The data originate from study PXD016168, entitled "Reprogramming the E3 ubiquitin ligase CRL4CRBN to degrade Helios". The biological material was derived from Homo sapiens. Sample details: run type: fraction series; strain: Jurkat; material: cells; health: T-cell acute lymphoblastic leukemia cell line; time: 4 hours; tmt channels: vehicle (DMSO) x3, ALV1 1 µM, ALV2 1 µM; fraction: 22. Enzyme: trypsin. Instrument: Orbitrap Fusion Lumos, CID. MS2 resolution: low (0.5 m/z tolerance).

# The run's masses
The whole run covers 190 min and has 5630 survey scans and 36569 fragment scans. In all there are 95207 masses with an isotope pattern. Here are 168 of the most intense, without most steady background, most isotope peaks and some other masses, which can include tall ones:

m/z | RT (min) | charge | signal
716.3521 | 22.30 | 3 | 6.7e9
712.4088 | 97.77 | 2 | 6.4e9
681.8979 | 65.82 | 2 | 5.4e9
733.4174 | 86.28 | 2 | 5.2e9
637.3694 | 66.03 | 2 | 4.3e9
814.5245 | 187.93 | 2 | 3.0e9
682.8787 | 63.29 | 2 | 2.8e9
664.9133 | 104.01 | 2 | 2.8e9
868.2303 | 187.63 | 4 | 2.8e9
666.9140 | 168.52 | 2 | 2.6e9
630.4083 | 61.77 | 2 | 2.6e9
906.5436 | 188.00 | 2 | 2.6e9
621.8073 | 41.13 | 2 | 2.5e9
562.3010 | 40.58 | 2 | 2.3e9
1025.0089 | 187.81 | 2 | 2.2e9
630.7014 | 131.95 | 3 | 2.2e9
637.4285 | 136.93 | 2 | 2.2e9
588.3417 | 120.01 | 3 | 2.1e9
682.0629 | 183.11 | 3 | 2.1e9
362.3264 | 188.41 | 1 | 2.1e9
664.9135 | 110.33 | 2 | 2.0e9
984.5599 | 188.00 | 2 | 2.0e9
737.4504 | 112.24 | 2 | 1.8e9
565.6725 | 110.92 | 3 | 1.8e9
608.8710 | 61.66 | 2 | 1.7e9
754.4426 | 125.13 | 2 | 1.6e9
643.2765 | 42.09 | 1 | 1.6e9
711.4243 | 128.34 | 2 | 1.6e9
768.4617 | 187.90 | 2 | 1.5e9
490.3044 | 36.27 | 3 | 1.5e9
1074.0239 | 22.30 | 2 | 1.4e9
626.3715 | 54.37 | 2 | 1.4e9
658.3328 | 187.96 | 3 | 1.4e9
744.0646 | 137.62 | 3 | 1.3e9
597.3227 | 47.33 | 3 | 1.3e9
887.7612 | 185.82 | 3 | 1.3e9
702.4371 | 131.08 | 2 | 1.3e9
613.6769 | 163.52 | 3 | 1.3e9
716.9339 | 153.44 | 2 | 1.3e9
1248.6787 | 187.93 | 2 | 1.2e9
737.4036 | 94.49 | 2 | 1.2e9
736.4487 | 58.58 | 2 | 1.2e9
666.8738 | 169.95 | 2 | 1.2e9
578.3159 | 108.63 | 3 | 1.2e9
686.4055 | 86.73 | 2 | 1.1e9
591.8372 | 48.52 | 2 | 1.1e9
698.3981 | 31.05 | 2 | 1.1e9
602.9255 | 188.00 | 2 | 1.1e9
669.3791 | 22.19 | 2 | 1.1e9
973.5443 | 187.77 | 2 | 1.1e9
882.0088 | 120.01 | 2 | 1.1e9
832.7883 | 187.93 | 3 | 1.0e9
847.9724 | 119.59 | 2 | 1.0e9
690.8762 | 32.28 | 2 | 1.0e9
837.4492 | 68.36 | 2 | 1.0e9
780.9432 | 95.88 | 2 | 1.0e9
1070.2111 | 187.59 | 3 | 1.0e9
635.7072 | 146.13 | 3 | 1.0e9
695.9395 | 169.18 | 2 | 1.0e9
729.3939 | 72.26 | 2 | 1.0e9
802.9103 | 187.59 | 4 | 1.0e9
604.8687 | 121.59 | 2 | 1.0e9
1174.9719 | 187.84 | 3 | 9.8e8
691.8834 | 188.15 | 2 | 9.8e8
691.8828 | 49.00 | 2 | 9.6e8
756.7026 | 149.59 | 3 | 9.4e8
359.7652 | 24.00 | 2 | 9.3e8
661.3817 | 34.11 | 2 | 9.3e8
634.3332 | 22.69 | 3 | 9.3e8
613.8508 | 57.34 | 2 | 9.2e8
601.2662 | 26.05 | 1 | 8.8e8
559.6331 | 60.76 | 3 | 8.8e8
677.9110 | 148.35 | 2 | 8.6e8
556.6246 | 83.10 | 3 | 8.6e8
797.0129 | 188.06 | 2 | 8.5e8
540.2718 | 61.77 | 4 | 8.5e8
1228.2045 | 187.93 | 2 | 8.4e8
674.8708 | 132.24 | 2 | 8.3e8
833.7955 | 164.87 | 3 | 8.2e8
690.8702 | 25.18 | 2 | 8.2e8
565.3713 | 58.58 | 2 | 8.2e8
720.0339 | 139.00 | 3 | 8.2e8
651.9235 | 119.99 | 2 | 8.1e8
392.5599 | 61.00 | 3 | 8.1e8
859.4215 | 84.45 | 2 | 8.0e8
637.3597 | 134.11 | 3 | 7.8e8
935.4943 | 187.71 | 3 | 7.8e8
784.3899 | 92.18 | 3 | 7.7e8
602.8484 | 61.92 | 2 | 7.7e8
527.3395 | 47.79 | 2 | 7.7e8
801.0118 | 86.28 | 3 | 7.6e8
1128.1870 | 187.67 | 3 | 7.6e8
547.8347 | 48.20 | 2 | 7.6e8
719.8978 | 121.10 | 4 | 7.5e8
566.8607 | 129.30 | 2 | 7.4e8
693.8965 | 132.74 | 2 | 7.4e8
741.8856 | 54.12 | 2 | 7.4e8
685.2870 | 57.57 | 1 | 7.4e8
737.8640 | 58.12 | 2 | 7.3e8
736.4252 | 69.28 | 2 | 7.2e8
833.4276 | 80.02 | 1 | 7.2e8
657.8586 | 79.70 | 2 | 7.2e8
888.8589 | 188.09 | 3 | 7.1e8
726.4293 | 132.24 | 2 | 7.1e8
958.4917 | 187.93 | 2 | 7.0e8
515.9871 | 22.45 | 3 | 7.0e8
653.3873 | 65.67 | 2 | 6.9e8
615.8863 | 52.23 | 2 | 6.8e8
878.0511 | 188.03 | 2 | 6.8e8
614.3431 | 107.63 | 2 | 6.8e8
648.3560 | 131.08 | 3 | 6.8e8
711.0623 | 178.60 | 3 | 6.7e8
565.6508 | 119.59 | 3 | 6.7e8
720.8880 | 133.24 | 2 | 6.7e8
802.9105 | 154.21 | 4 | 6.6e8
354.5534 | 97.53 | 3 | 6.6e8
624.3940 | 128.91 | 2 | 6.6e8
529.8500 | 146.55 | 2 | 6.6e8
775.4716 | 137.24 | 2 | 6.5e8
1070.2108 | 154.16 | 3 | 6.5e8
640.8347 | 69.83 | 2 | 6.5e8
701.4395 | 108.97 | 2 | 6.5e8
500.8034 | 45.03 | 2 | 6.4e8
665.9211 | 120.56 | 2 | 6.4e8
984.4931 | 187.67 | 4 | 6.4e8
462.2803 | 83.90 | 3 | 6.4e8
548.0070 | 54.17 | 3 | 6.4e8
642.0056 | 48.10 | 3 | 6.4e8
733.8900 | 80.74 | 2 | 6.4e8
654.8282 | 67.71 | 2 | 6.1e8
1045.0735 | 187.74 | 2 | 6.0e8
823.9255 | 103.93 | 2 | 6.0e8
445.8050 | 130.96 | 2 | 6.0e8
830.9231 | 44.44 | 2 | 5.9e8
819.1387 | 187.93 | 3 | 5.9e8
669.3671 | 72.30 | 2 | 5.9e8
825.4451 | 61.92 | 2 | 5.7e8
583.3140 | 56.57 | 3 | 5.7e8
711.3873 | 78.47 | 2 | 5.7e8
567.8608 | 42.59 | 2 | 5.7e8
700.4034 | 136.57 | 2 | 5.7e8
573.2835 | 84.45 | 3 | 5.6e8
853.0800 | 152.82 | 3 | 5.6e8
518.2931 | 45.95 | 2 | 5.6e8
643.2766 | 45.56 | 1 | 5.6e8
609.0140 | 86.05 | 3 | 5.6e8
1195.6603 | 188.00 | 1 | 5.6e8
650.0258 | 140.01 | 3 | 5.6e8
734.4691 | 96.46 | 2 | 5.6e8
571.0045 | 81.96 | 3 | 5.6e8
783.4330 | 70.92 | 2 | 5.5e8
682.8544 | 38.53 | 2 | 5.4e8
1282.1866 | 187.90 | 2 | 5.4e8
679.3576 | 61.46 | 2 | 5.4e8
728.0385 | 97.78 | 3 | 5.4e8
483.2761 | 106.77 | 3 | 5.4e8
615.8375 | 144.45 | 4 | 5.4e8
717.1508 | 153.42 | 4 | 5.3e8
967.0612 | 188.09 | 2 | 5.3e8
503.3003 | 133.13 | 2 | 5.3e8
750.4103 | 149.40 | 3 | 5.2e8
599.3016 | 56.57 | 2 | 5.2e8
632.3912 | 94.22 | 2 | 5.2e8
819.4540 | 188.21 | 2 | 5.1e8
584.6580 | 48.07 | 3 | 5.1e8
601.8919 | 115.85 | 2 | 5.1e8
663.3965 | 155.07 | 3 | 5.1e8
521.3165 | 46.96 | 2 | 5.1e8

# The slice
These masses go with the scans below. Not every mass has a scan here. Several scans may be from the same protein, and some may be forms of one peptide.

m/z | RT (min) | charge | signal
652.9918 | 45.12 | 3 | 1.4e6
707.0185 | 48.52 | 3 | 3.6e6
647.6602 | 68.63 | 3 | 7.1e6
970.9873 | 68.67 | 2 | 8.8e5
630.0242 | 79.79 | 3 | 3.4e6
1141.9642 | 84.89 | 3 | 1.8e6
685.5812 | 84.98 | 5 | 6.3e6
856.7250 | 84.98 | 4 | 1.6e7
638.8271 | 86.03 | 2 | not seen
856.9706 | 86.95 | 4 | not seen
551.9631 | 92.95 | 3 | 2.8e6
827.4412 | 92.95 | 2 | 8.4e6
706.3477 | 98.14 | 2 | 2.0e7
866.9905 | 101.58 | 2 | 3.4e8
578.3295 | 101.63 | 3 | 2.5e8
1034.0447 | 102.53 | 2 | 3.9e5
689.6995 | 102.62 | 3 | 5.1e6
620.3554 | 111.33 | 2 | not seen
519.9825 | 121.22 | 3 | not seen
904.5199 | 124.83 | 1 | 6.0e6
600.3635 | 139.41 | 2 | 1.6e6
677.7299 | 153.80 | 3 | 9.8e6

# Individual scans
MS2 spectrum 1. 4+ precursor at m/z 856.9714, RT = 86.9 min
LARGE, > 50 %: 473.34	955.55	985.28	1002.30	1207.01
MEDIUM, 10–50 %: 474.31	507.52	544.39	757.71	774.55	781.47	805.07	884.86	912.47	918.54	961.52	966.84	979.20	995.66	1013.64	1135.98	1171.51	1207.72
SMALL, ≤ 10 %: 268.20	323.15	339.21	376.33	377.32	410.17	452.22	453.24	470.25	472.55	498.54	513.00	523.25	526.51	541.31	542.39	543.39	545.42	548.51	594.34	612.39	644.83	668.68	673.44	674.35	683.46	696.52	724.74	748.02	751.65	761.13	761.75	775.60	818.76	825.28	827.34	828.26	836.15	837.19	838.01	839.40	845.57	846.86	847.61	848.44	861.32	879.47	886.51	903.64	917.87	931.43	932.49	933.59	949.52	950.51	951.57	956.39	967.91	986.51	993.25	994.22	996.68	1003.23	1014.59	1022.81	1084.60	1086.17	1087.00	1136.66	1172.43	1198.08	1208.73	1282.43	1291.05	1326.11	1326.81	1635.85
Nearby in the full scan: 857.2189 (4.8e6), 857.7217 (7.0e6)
Matched peaks: 376.33 (y1), 377.32 (y1+i), 473.34 (y2), 474.31 (y2+i), 507.52 (y8(2+)), 544.39 (y3), 545.42 (y3+i), 548.51 (b9(2+)), 673.44 (y4), 674.35 (y4+i), 761.13 (b13(2+)), 774.55 (y5), 775.60 (y5+i), 845.57 (y6), 966.84 (b18(2+)), 995.66 (y8-H2O), 996.68 (y8-H2O+i), 1002.30 (b19(2+)), 1013.64 (y8), 1014.59 (y8+i), 1086.17 (b21(2+)), 1135.98 (b22(2+)), 1171.51 (b23(2+)), 1207.01 (b24(2+))
Suggested sequence: (+229.16)-ALQRPSAAAPQAEN(+0.98)GPAAAPAVAAPAATEAPK(+229.16) (90%)

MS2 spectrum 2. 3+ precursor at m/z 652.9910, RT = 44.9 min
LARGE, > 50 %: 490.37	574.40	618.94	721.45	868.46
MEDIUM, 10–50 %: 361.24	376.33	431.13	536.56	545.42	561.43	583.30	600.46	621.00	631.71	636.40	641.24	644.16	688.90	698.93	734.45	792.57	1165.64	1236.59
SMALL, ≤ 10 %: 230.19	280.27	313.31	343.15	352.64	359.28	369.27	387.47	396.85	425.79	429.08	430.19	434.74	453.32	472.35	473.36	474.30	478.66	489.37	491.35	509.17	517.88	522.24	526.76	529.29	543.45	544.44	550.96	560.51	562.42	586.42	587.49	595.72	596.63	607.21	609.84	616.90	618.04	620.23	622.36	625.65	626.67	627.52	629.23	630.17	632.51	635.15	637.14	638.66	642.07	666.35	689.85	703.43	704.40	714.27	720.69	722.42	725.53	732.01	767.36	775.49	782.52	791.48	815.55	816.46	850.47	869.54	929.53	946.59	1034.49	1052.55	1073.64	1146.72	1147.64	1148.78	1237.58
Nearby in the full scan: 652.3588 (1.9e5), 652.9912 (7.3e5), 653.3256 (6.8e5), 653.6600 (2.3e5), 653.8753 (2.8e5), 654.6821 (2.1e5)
Matched peaks: 359.28 (y1-NH3), 361.24 (y4(2+)), 376.33 (y1), 453.32 (y6(2+)), 472.35 (y2-H2O), 473.36 (y2-NH3), 490.37 (y2), 491.35 (y2+i), 536.56 (y8-H2O(2+)), 543.45 (y3-H2O), 544.44 (y3-NH3), 545.42 (y8(2+)), 561.43 (y3), 562.42 (y3+i), 574.40 (b8-H2O(2+)), 583.30 (b8(2+)), 609.84 (b9-H2O(2+)), 618.94 (b9(2+)), 666.35 (b3), 698.93 (b10(2+)), 703.43 (y4-H2O), 704.40 (y4-NH3), 721.45 (y4), 722.42 (y4+i), 734.45 (b11(2+)), 767.36 (b4), 792.57 (y5), 850.47 (b5-H2O), 868.46 (b5), 869.54 (b5+i), 1034.49 (b7-H2O), 1052.55 (b7), 1147.64 (b8-H2O), 1148.78 (b8-H2O+i), 1165.64 (b8), 1236.59 (b9), 1237.58 (b9+i)
Suggested sequence: (+229.16)-C(+57.02)M(+15.99)ETTPSLAC(+57.02)ANK(+229.16) (99%)

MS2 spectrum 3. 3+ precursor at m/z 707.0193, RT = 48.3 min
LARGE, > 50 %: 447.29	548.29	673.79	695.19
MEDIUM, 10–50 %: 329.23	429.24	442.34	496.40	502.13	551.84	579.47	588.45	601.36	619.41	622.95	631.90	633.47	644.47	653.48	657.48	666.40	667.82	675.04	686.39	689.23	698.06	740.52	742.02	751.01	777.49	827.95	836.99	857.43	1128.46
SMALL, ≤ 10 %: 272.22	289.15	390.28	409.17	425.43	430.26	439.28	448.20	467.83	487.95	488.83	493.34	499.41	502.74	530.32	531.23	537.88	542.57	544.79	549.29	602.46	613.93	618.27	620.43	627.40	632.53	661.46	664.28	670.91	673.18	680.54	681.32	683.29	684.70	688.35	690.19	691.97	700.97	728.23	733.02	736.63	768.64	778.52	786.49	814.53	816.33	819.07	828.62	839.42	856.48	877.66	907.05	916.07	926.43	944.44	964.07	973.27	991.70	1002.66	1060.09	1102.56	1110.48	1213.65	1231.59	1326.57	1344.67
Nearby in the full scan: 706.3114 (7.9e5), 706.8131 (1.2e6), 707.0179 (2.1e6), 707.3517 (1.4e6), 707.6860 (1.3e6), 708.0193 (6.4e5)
Matched peaks: 289.15 (y2), 329.23 (b1), 390.28 (y3), 429.24 (y4-H2O or y8(2+)), 439.28 (b6(2+)), 442.34 (b2), 447.29 (y4), 448.20 (y4+i), 467.83 (b7(2+)), 496.40 (b8(2+)), 499.41 (b3), 530.32 (y5-H2O), 548.29 (y5), 549.29 (y5+i), 579.47 (b10-H2O(2+)), 588.45 (b10(2+)), 601.36 (y6-H2O), 602.46 (y6-H2O+i), 619.41 (y6), 620.43 (y6+i), 622.95 (b11-H2O(2+)), 627.40 (b4), 631.90 (b11(2+)), 688.35 (y7-H2O), 740.52 (b5), 742.02 (b13-H2O(2+)), 751.01 (b13(2+)), 777.49 (b14-H2O(2+)), 786.49 (b14(2+)), 827.95 (b15-H2O(2+)), 836.99 (b15(2+)), 856.48 (b16-H2O(2+)), 857.43 (y8), 877.66 (b6), 907.05 (b17-H2O(2+)), 916.07 (b17(2+)), 926.43 (y9-H2O), 944.44 (y9), 991.70 (b8), 1110.48 (y11-H2O), 1128.46 (y11)
Suggested sequence: (+229.16)-VLGQLHGGPSSC(+47.98)SATGTNR (90%)

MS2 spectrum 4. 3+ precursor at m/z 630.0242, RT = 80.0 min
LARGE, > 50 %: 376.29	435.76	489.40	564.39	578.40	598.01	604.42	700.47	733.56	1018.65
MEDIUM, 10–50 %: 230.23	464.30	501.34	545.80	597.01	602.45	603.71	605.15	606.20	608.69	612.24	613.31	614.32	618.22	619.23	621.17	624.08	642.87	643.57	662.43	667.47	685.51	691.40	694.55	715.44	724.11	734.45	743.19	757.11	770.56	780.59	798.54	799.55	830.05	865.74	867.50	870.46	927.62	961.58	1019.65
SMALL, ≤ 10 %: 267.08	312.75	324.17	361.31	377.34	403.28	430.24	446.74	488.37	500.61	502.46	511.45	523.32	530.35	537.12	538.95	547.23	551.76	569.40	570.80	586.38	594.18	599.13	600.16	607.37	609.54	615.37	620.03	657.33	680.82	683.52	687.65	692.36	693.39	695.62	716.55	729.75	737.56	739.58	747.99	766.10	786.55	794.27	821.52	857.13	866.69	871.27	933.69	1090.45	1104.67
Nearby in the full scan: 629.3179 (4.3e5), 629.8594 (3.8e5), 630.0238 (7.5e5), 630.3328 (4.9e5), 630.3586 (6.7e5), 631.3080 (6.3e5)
Matched peaks: 376.29 (y1), 377.34 (y1+i), 430.24 (b2), 435.76 (y5(2+)), 464.30 (y6(2+)), 489.40 (y2), 501.34 (b3), 502.46 (b3+i), 545.80 (y7(2+)), 578.40 (b9(2+)), 586.38 (y3-H2O), 602.45 (y8(2+)), 604.42 (y3), 624.08 (precursor-H2O(3+)), 642.87 (b10(2+)), 667.47 (b5-H2O), 685.51 (b5 or y10-H2O(2+)), 691.40 (b11-H2O(2+)), 694.55 (y10(2+)), 700.47 (b11(2+)), 715.44 (y4-H2O), 716.55 (y4-H2O+i), 733.56 (y4), 734.45 (y4+i), 757.11 (b12(2+)), 786.55 (y12(2+)), 798.54 (b6), 799.55 (b6+i), 870.46 (y5), 871.27 (y5+i), 927.62 (y6), 961.58 (b7), 1018.65 (b8), 1019.65 (b8+i)
Suggested sequence: (+229.16)-SIAPSIYGHEDIK(+229.16) (99%)

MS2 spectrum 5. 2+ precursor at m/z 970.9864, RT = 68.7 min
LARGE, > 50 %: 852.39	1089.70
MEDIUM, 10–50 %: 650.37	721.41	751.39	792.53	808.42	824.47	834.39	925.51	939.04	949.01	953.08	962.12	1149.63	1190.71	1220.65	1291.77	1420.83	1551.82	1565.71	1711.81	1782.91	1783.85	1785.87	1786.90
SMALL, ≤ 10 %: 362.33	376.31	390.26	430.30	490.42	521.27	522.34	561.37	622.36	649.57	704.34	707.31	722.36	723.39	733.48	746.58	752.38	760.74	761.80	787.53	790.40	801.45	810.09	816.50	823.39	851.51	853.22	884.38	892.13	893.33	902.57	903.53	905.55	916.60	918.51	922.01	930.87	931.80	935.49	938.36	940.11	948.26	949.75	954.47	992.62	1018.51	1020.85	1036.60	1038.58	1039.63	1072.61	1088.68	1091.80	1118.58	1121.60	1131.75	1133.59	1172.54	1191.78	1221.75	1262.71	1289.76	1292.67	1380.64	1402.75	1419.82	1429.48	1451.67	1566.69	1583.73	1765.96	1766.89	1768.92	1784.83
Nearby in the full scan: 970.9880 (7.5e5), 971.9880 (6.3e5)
Against scan 2, this peptide measures about 15.99 Da lighter. The peaks in common include that scan's y1, y2, y3, y4 and y5. Shifted by that mass: that scan's b3 to 650.37, b4 to 751.39, b5 to 852.39, b7 to 1036.60, b8 to 1149.63.
Matched peaks: 362.33 (a1), 376.31 (y1), 390.26 (b1), 490.42 (y2), 521.27 (b2), 561.37 (y3), 622.36 (a3), 650.37 (b3), 704.34 (y4-NH3), 721.41 (y4), 722.36 (y4+i), 723.39 (a4), 733.48 (b4-H2O), 751.39 (b4), 752.38 (b4+i), 792.53 (y5), 824.47 (a5), 834.39 (b5-H2O), 852.39 (b5), 853.22 (b5+i), 905.55 (y6), 962.12 (precursor-H2O(2+)), 992.62 (y7), 1018.51 (b7-H2O), 1036.60 (b7), 1072.61 (y8-NH3), 1089.70 (y8), 1121.60 (a8), 1149.63 (b8), 1190.71 (y9), 1191.78 (y9+i), 1220.65 (b9), 1221.75 (b9+i), 1291.77 (y10), 1292.67 (y10+i), 1380.64 (b10), 1402.75 (y11-H2O), 1420.83 (y11), 1451.67 (b11), 1551.82 (y12), 1565.71 (b12), 1566.69 (b12+i)
Suggested sequence: (+229.16)-C(+57.02)METTPSLAC(+57.02)ANK(+229.16) (99%)

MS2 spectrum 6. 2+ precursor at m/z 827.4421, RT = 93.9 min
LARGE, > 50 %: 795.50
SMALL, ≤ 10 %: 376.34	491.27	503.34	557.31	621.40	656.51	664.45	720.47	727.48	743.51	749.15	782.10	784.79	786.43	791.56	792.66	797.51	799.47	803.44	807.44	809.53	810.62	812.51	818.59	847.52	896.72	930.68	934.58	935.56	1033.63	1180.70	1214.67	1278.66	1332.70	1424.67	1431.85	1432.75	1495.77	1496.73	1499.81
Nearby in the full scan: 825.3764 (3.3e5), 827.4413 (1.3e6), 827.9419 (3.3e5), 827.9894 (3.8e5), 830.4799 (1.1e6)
Matched peaks: 376.34 (y1), 664.45 (y9(2+)), 720.47 (b4), 807.44 (b5), 818.59 (precursor-H2O(2+)), 847.52 (y5), 934.58 (y6), 935.56 (y6+i), 1278.66 (b9)
Suggested sequence: (+229.16)-PM(+15.99)FVSPC(+57.02)VDK(+229.16) (99%)

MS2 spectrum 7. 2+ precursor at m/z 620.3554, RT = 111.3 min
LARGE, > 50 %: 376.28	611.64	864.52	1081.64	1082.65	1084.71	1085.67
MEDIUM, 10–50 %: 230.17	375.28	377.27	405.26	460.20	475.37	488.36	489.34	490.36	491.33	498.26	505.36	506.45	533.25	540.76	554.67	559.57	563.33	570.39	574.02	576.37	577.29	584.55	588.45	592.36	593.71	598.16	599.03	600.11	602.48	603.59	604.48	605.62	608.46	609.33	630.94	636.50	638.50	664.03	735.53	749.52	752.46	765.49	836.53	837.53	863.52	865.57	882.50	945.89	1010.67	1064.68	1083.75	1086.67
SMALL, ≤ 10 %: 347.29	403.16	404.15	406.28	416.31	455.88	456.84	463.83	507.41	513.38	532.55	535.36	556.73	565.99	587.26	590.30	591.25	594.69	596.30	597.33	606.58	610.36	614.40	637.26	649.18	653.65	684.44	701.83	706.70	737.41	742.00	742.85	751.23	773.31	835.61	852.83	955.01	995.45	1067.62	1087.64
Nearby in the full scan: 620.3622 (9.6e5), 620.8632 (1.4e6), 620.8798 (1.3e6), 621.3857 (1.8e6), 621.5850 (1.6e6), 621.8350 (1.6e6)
Matched peaks: no ion series assigned
Suggested sequence: unknown

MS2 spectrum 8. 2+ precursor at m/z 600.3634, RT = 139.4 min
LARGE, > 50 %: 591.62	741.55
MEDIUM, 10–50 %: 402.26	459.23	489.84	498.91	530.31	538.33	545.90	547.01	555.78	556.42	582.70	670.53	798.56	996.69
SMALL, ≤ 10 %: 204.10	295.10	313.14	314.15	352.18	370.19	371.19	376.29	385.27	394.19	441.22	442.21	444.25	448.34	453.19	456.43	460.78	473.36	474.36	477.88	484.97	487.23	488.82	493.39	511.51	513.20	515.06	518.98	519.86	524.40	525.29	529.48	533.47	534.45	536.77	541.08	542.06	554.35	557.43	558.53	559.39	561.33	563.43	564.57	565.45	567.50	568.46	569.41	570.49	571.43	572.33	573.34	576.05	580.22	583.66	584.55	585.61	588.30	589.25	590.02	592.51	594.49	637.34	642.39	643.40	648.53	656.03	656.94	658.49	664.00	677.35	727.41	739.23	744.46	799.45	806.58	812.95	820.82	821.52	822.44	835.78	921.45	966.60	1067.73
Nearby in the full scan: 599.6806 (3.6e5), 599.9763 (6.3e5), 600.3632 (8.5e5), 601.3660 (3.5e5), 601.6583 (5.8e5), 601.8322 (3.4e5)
Matched peaks: 204.10 (y2), 385.27 (y4-NH3), 402.26 (y4), 441.22 (y5-H2O), 442.21 (y5-NH3), 456.43 (b2), 459.23 (y5), 530.31 (y6), 557.43 (b3), 558.53 (b3+i), 591.62 (precursor-H2O(2+)), 643.40 (y7), 670.53 (b4), 727.41 (y8-NH3), 741.55 (b5), 744.46 (y8), 798.56 (b6), 799.45 (b6+i), 996.69 (b8)
Suggested sequence: (+229.16)-IITLAGPTNA (99%)

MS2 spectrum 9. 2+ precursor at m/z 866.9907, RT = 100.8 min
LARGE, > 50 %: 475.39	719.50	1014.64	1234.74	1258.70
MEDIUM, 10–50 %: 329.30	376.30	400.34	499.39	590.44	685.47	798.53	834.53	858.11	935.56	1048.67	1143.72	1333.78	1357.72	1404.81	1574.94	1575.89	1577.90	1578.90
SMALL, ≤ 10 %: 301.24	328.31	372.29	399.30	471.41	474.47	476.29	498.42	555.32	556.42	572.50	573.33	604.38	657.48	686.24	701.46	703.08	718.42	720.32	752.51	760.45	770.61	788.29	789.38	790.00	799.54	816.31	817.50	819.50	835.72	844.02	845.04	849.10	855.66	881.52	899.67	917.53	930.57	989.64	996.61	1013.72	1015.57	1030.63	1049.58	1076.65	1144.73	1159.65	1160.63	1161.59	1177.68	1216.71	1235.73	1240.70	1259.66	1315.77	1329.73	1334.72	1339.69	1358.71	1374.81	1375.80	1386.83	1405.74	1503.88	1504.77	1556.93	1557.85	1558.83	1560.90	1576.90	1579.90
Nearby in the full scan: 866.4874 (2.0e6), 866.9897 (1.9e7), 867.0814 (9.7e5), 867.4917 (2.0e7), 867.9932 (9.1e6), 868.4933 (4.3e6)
Matched peaks: 301.24 (a1), 329.30 (b1), 372.29 (a2), 376.30 (y1), 400.34 (b2), 471.41 (a3), 475.39 (y2), 476.29 (y2+i), 499.39 (b3), 556.42 (b4), 590.44 (y3), 657.48 (a5), 685.47 (b5), 701.46 (y4-H2O), 719.50 (y4), 720.32 (y4+i), 770.61 (a6), 798.53 (b6), 799.54 (b6+i), 834.53 (y5), 835.72 (y5+i), 858.11 (precursor-H2O(2+)), 899.67 (b7), 935.56 (y6), 996.61 (b8-H2O), 1014.64 (b8), 1015.57 (b8+i), 1048.67 (y7), 1049.58 (y7+i), 1143.72 (b9), 1144.73 (b9+i), 1159.65 (y8-H2O), 1177.68 (y8), 1216.71 (y9-H2O), 1234.74 (y9), 1235.73 (y9+i), 1240.70 (b10-H2O), 1258.70 (b10), 1259.66 (b10+i), 1333.78 (y10), 1334.72 (y10+i), 1357.72 (b11), 1358.71 (b11+i), 1386.83 (y11-H2O), 1404.81 (y11), 1405.74 (y11+i)
Suggested sequence: (+229.16)-VAVGELTDEDVK(+229.16) (99%)

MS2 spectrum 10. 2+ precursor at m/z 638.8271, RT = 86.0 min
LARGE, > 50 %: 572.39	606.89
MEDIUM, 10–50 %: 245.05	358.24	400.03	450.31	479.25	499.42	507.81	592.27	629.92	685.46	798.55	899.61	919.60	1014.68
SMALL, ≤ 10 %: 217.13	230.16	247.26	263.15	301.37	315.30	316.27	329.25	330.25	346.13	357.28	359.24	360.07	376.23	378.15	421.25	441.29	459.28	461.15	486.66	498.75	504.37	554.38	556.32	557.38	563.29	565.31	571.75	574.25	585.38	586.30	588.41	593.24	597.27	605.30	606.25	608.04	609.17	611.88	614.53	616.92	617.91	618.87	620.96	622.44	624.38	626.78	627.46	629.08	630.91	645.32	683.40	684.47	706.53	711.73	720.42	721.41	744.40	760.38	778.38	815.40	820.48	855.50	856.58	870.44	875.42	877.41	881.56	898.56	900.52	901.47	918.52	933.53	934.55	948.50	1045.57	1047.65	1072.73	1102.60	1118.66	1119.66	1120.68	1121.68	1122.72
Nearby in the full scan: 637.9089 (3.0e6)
Compared with scan 9, this peptide measures about 456.33 Da lighter. Recurring here: that scan's b1, b3, b4, b5, b6, b7 and b8. Shifted by that mass: scan 9's y4 to 263.15 (y2 here), y5 to 378.15 (y3 here), y6 to 479.25 (y4 here), y7 to 592.27 (y5 here), y8 to 721.41 (y6 here).
Matched peaks: 245.05 (y2-H2O), 263.15 (y2), 329.25 (b1), 378.15 (y3), 479.25 (y4), 499.42 (b3), 556.32 (b4), 557.38 (b4+i), 574.25 (y5-H2O), 592.27 (y5), 593.24 (y5+i), 629.92 (precursor-H2O(2+)), 685.46 (b5), 721.41 (y6), 778.38 (y7), 798.55 (b6), 877.41 (y8), 881.56 (b7-H2O), 899.61 (b7), 900.52 (b7+i), 948.50 (y9), 1014.68 (b8)
Suggested sequence: (+229.16)-VAVGELTDED (99%)

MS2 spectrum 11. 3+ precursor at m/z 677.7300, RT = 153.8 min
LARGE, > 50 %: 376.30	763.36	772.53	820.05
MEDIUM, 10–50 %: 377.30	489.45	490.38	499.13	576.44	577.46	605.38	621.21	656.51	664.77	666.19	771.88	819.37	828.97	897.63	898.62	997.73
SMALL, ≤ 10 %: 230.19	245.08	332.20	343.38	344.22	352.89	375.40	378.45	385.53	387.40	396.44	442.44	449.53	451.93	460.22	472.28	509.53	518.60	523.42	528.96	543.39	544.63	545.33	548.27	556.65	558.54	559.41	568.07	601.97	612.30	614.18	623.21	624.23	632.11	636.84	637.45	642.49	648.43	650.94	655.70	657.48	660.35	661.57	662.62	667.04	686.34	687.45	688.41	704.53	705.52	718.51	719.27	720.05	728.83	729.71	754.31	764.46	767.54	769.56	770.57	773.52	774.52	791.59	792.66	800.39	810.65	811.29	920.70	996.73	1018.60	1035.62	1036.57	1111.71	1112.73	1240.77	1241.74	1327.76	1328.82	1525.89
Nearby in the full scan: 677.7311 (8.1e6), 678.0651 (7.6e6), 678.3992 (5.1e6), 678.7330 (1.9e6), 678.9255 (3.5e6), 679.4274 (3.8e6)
Matched peaks: 376.30 (y1), 377.30 (y1+i), 489.45 (y2), 490.38 (y2+i), 499.13 (b7(2+)), 543.39 (b3), 558.54 (y3-H2O), 568.07 (y8(2+)), 576.44 (y3), 577.46 (y3+i), 621.21 (b9(2+)), 632.11 (y9(2+)), 656.51 (b4), 657.48 (b4+i), 664.77 (b10(2+)), 687.45 (y4-NH3), 688.41 (y4-NH3+i), 704.53 (y4), 705.52 (y4+i), 728.83 (b11(2+)), 763.36 (b12-H2O(2+)), 769.56 (b5), 771.88 (b12(2+)), 791.59 (y5), 819.37 (b13-H2O(2+)), 897.63 (b6), 996.73 (b7), 1035.62 (y7), 1036.57 (y7+i), 1111.71 (b8), 1240.77 (b9), 1327.76 (b10)
Suggested sequence: (+229.16)-AEILLQVDESQSIK(+229.16) (99%)

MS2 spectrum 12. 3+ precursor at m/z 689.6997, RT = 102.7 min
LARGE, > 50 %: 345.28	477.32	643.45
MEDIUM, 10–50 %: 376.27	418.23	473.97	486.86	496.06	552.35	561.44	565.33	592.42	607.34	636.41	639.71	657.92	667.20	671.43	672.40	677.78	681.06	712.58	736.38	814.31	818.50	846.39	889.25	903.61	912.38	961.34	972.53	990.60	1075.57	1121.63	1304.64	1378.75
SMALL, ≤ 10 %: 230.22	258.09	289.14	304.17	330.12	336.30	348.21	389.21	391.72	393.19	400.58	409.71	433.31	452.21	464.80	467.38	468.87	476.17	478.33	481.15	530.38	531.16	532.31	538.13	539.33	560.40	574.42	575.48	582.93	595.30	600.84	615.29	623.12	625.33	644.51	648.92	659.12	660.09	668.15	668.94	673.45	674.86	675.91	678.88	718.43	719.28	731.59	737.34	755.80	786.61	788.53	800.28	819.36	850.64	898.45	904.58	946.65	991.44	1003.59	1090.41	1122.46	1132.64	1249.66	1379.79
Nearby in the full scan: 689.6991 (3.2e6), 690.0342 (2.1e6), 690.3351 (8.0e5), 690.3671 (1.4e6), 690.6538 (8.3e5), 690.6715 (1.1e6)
Matched peaks: 345.28 (y4(2+)), 376.27 (y1), 473.97 (y6(2+)), 477.32 (y2), 478.33 (y2+i), 486.86 (b7-H2O(2+)), 496.06 (b7(2+)), 530.38 (b3), 552.35 (b8-H2O(2+)), 561.44 (b8(2+)), 582.93 (y8(2+)), 592.42 (y3), 625.33 (b9(2+)), 643.45 (b4), 644.51 (b4+i), 671.43 (y4-H2O), 681.06 (b10-H2O(2+)), 818.50 (y5), 819.36 (y5+i), 846.39 (b13(2+)), 903.61 (b6), 904.58 (b6+i), 946.65 (y6), 990.60 (b7), 991.44 (b7+i), 1121.63 (b8), 1122.46 (b8+i), 1249.66 (b9), 1378.75 (b10), 1379.79 (b10+i)
Suggested sequence: (+229.16)-VSNLPYSMQEPDTK(+229.16) (99%)

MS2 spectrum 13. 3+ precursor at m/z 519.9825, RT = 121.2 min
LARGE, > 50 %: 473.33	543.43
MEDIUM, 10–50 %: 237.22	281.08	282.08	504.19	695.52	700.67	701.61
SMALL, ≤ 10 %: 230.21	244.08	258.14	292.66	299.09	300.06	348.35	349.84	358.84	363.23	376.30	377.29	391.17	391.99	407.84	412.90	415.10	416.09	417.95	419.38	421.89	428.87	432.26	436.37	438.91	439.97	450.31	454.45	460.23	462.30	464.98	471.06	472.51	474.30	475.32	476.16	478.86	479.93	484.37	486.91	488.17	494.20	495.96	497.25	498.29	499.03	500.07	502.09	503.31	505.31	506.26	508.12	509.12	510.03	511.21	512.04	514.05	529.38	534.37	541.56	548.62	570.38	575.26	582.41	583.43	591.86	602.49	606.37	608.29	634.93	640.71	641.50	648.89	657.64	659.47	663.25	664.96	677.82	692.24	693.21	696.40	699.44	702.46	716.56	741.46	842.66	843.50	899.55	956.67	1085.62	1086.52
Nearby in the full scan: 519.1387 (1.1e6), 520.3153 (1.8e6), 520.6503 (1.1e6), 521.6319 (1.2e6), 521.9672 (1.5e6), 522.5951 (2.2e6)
Matched peaks: 237.22 (y2(2+)), 348.35 (b7(2+)), 376.30 (y1), 377.29 (y1+i), 421.89 (b8(2+)), 432.26 (y6(2+)), 450.31 (b9(2+)), 473.33 (y2), 474.30 (y2+i), 478.86 (b10(2+)), 543.43 (b11(2+)), 582.41 (b6), 591.86 (b12(2+)), 602.49 (y3), 659.47 (y4), 695.52 (b7), 696.40 (b7+i), 699.44 (y5-NH3), 716.56 (y5), 842.66 (b8), 843.50 (b8+i), 956.67 (b10), 1085.62 (b11), 1086.52 (b11+i)
Suggested sequence: RGLALALFGGEPK(+229.16) (99%)

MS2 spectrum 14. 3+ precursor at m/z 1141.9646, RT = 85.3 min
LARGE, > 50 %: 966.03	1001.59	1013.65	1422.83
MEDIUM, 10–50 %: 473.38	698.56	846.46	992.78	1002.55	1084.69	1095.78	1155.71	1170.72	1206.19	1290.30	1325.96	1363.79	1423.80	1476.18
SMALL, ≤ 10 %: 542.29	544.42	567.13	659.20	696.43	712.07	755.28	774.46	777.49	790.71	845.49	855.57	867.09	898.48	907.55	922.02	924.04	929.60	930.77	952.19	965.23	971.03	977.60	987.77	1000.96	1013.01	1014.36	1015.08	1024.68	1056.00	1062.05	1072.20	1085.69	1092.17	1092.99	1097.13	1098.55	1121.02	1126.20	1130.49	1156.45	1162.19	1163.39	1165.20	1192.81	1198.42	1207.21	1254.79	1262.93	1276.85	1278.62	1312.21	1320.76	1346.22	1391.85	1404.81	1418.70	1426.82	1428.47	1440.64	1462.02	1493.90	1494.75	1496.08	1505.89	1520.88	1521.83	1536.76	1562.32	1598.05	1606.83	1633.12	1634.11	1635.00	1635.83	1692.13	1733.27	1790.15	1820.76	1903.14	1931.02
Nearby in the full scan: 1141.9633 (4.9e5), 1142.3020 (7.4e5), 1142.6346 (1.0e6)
Relative to scan 1, this peptide measures about 0.98 Da lighter. Recurring here: that scan's y2, y3, y5, y6 and y8.
Matched peaks: 473.38 (y2), 544.42 (y3), 696.43 (b12(2+)), 698.56 (b4), 774.46 (y5), 845.49 (y6), 846.46 (b15(2+)), 867.09 (y17(2+)), 930.77 (b17(2+)), 966.03 (b18(2+)), 992.78 (b19-H2O(2+)), 1001.59 (b19(2+)), 1013.65 (y8), 1024.68 (b8), 1084.69 (y9), 1095.78 (b9), 1155.71 (y10), 1165.20 (y23(2+)), 1170.72 (b23(2+)), 1192.81 (b10), 1206.19 (b24(2+)), 1262.93 (y26-H2O(2+)), 1290.30 (b26(2+)), 1320.76 (b11), 1325.96 (b27(2+) or y12), 1363.79 (y28(2+)), 1391.85 (b12), 1404.81 (y13-H2O), 1422.83 (y13), 1423.80 (y13+i), 1476.18 (b30(2+)), 1493.90 (y14), 1494.75 (y14+i), 1505.89 (y30(2+)), 1520.88 (b13), 1521.83 (b13+i), 1562.32 (y31(2+)), 1635.00 (b14), 1790.15 (y18), 1931.02 (b18)
Suggested sequence: (+229.16)-ALQRPSAAAPQAENGPAAAPAVAAPAATEAPK(+229.16) (99%)

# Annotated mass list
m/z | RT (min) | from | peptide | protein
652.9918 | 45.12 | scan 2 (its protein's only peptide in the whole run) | (+229.16)-C(+57.02)M(+15.99)ETTPSLAC(+57.02)ANK(+229.16) | TYW1B (or a close relative) (rests on one peptide)
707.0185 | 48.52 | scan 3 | (+229.16)-VLGQLHGGPSSC(+47.98)SATGTNR | Protease 1 (P15636) of Achromobacter lyticus, a contaminant
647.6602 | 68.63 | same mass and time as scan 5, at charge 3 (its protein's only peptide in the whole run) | (+229.16)-C(+57.02)METTPSLAC(+57.02)ANK(+229.16) | TYW1B (or a close relative) (rests on one peptide)
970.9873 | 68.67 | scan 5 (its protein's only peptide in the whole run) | (+229.16)-C(+57.02)METTPSLAC(+57.02)ANK(+229.16) | TYW1B (or a close relative) (rests on one peptide)
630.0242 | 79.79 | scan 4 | (+229.16)-SIAPSIYGHEDIK(+229.16) | MCM2
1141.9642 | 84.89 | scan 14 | (+229.16)-ALQRPSAAAPQAENGPAAAPAVAAPAATEAPK(+229.16) | SART3
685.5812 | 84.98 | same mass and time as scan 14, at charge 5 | (+229.16)-ALQRPSAAAPQAENGPAAAPAVAAPAATEAPK(+229.16) | SART3
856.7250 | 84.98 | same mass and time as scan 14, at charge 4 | (+229.16)-ALQRPSAAAPQAENGPAAAPAVAAPAATEAPK(+229.16) | SART3
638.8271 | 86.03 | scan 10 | (+229.16)-VAVGELTDED | MCM2
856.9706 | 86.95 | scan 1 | (+229.16)-ALQRPSAAAPQAEN(+0.98)GPAAAPAVAAPAATEAPK(+229.16) | SART3
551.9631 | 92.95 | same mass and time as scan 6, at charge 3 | (+229.16)-PM(+15.99)FVSPC(+57.02)VDK(+229.16) | SART3
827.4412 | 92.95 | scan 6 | (+229.16)-PM(+15.99)FVSPC(+57.02)VDK(+229.16) | SART3
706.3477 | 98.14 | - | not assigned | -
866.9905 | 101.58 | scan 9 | (+229.16)-VAVGELTDEDVK(+229.16) | MCM2
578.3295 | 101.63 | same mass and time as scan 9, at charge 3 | (+229.16)-VAVGELTDEDVK(+229.16) | MCM2
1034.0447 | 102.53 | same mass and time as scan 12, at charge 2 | (+229.16)-VSNLPYSMQEPDTK(+229.16) | SART3
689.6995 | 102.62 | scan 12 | (+229.16)-VSNLPYSMQEPDTK(+229.16) | SART3
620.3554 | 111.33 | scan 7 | not assigned | -
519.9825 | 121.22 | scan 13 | RGLALALFGGEPK(+229.16) | MCM2
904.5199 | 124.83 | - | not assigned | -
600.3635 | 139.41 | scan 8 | (+229.16)-IITLAGPTNA | PCBP2
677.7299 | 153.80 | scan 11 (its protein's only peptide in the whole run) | (+229.16)-AEILLQVDESQSIK(+229.16) | GKAP1 (rests on one peptide)

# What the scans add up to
- Scans 1, 6, 12 and 14: 3 peptides of Spliceosome associated factor 3, U4/U6 recycling protein (SART3, Q15020). These scans cover residues 708-721, 774-783 and 919-950 of its 963 residues.
- Scans 4, 9, 10 and 13: 4 peptides of DNA replication licensing factor MCM2 (MCM2, P49736). These scans cover residues 451-462 and 480-505 of its 904 residues.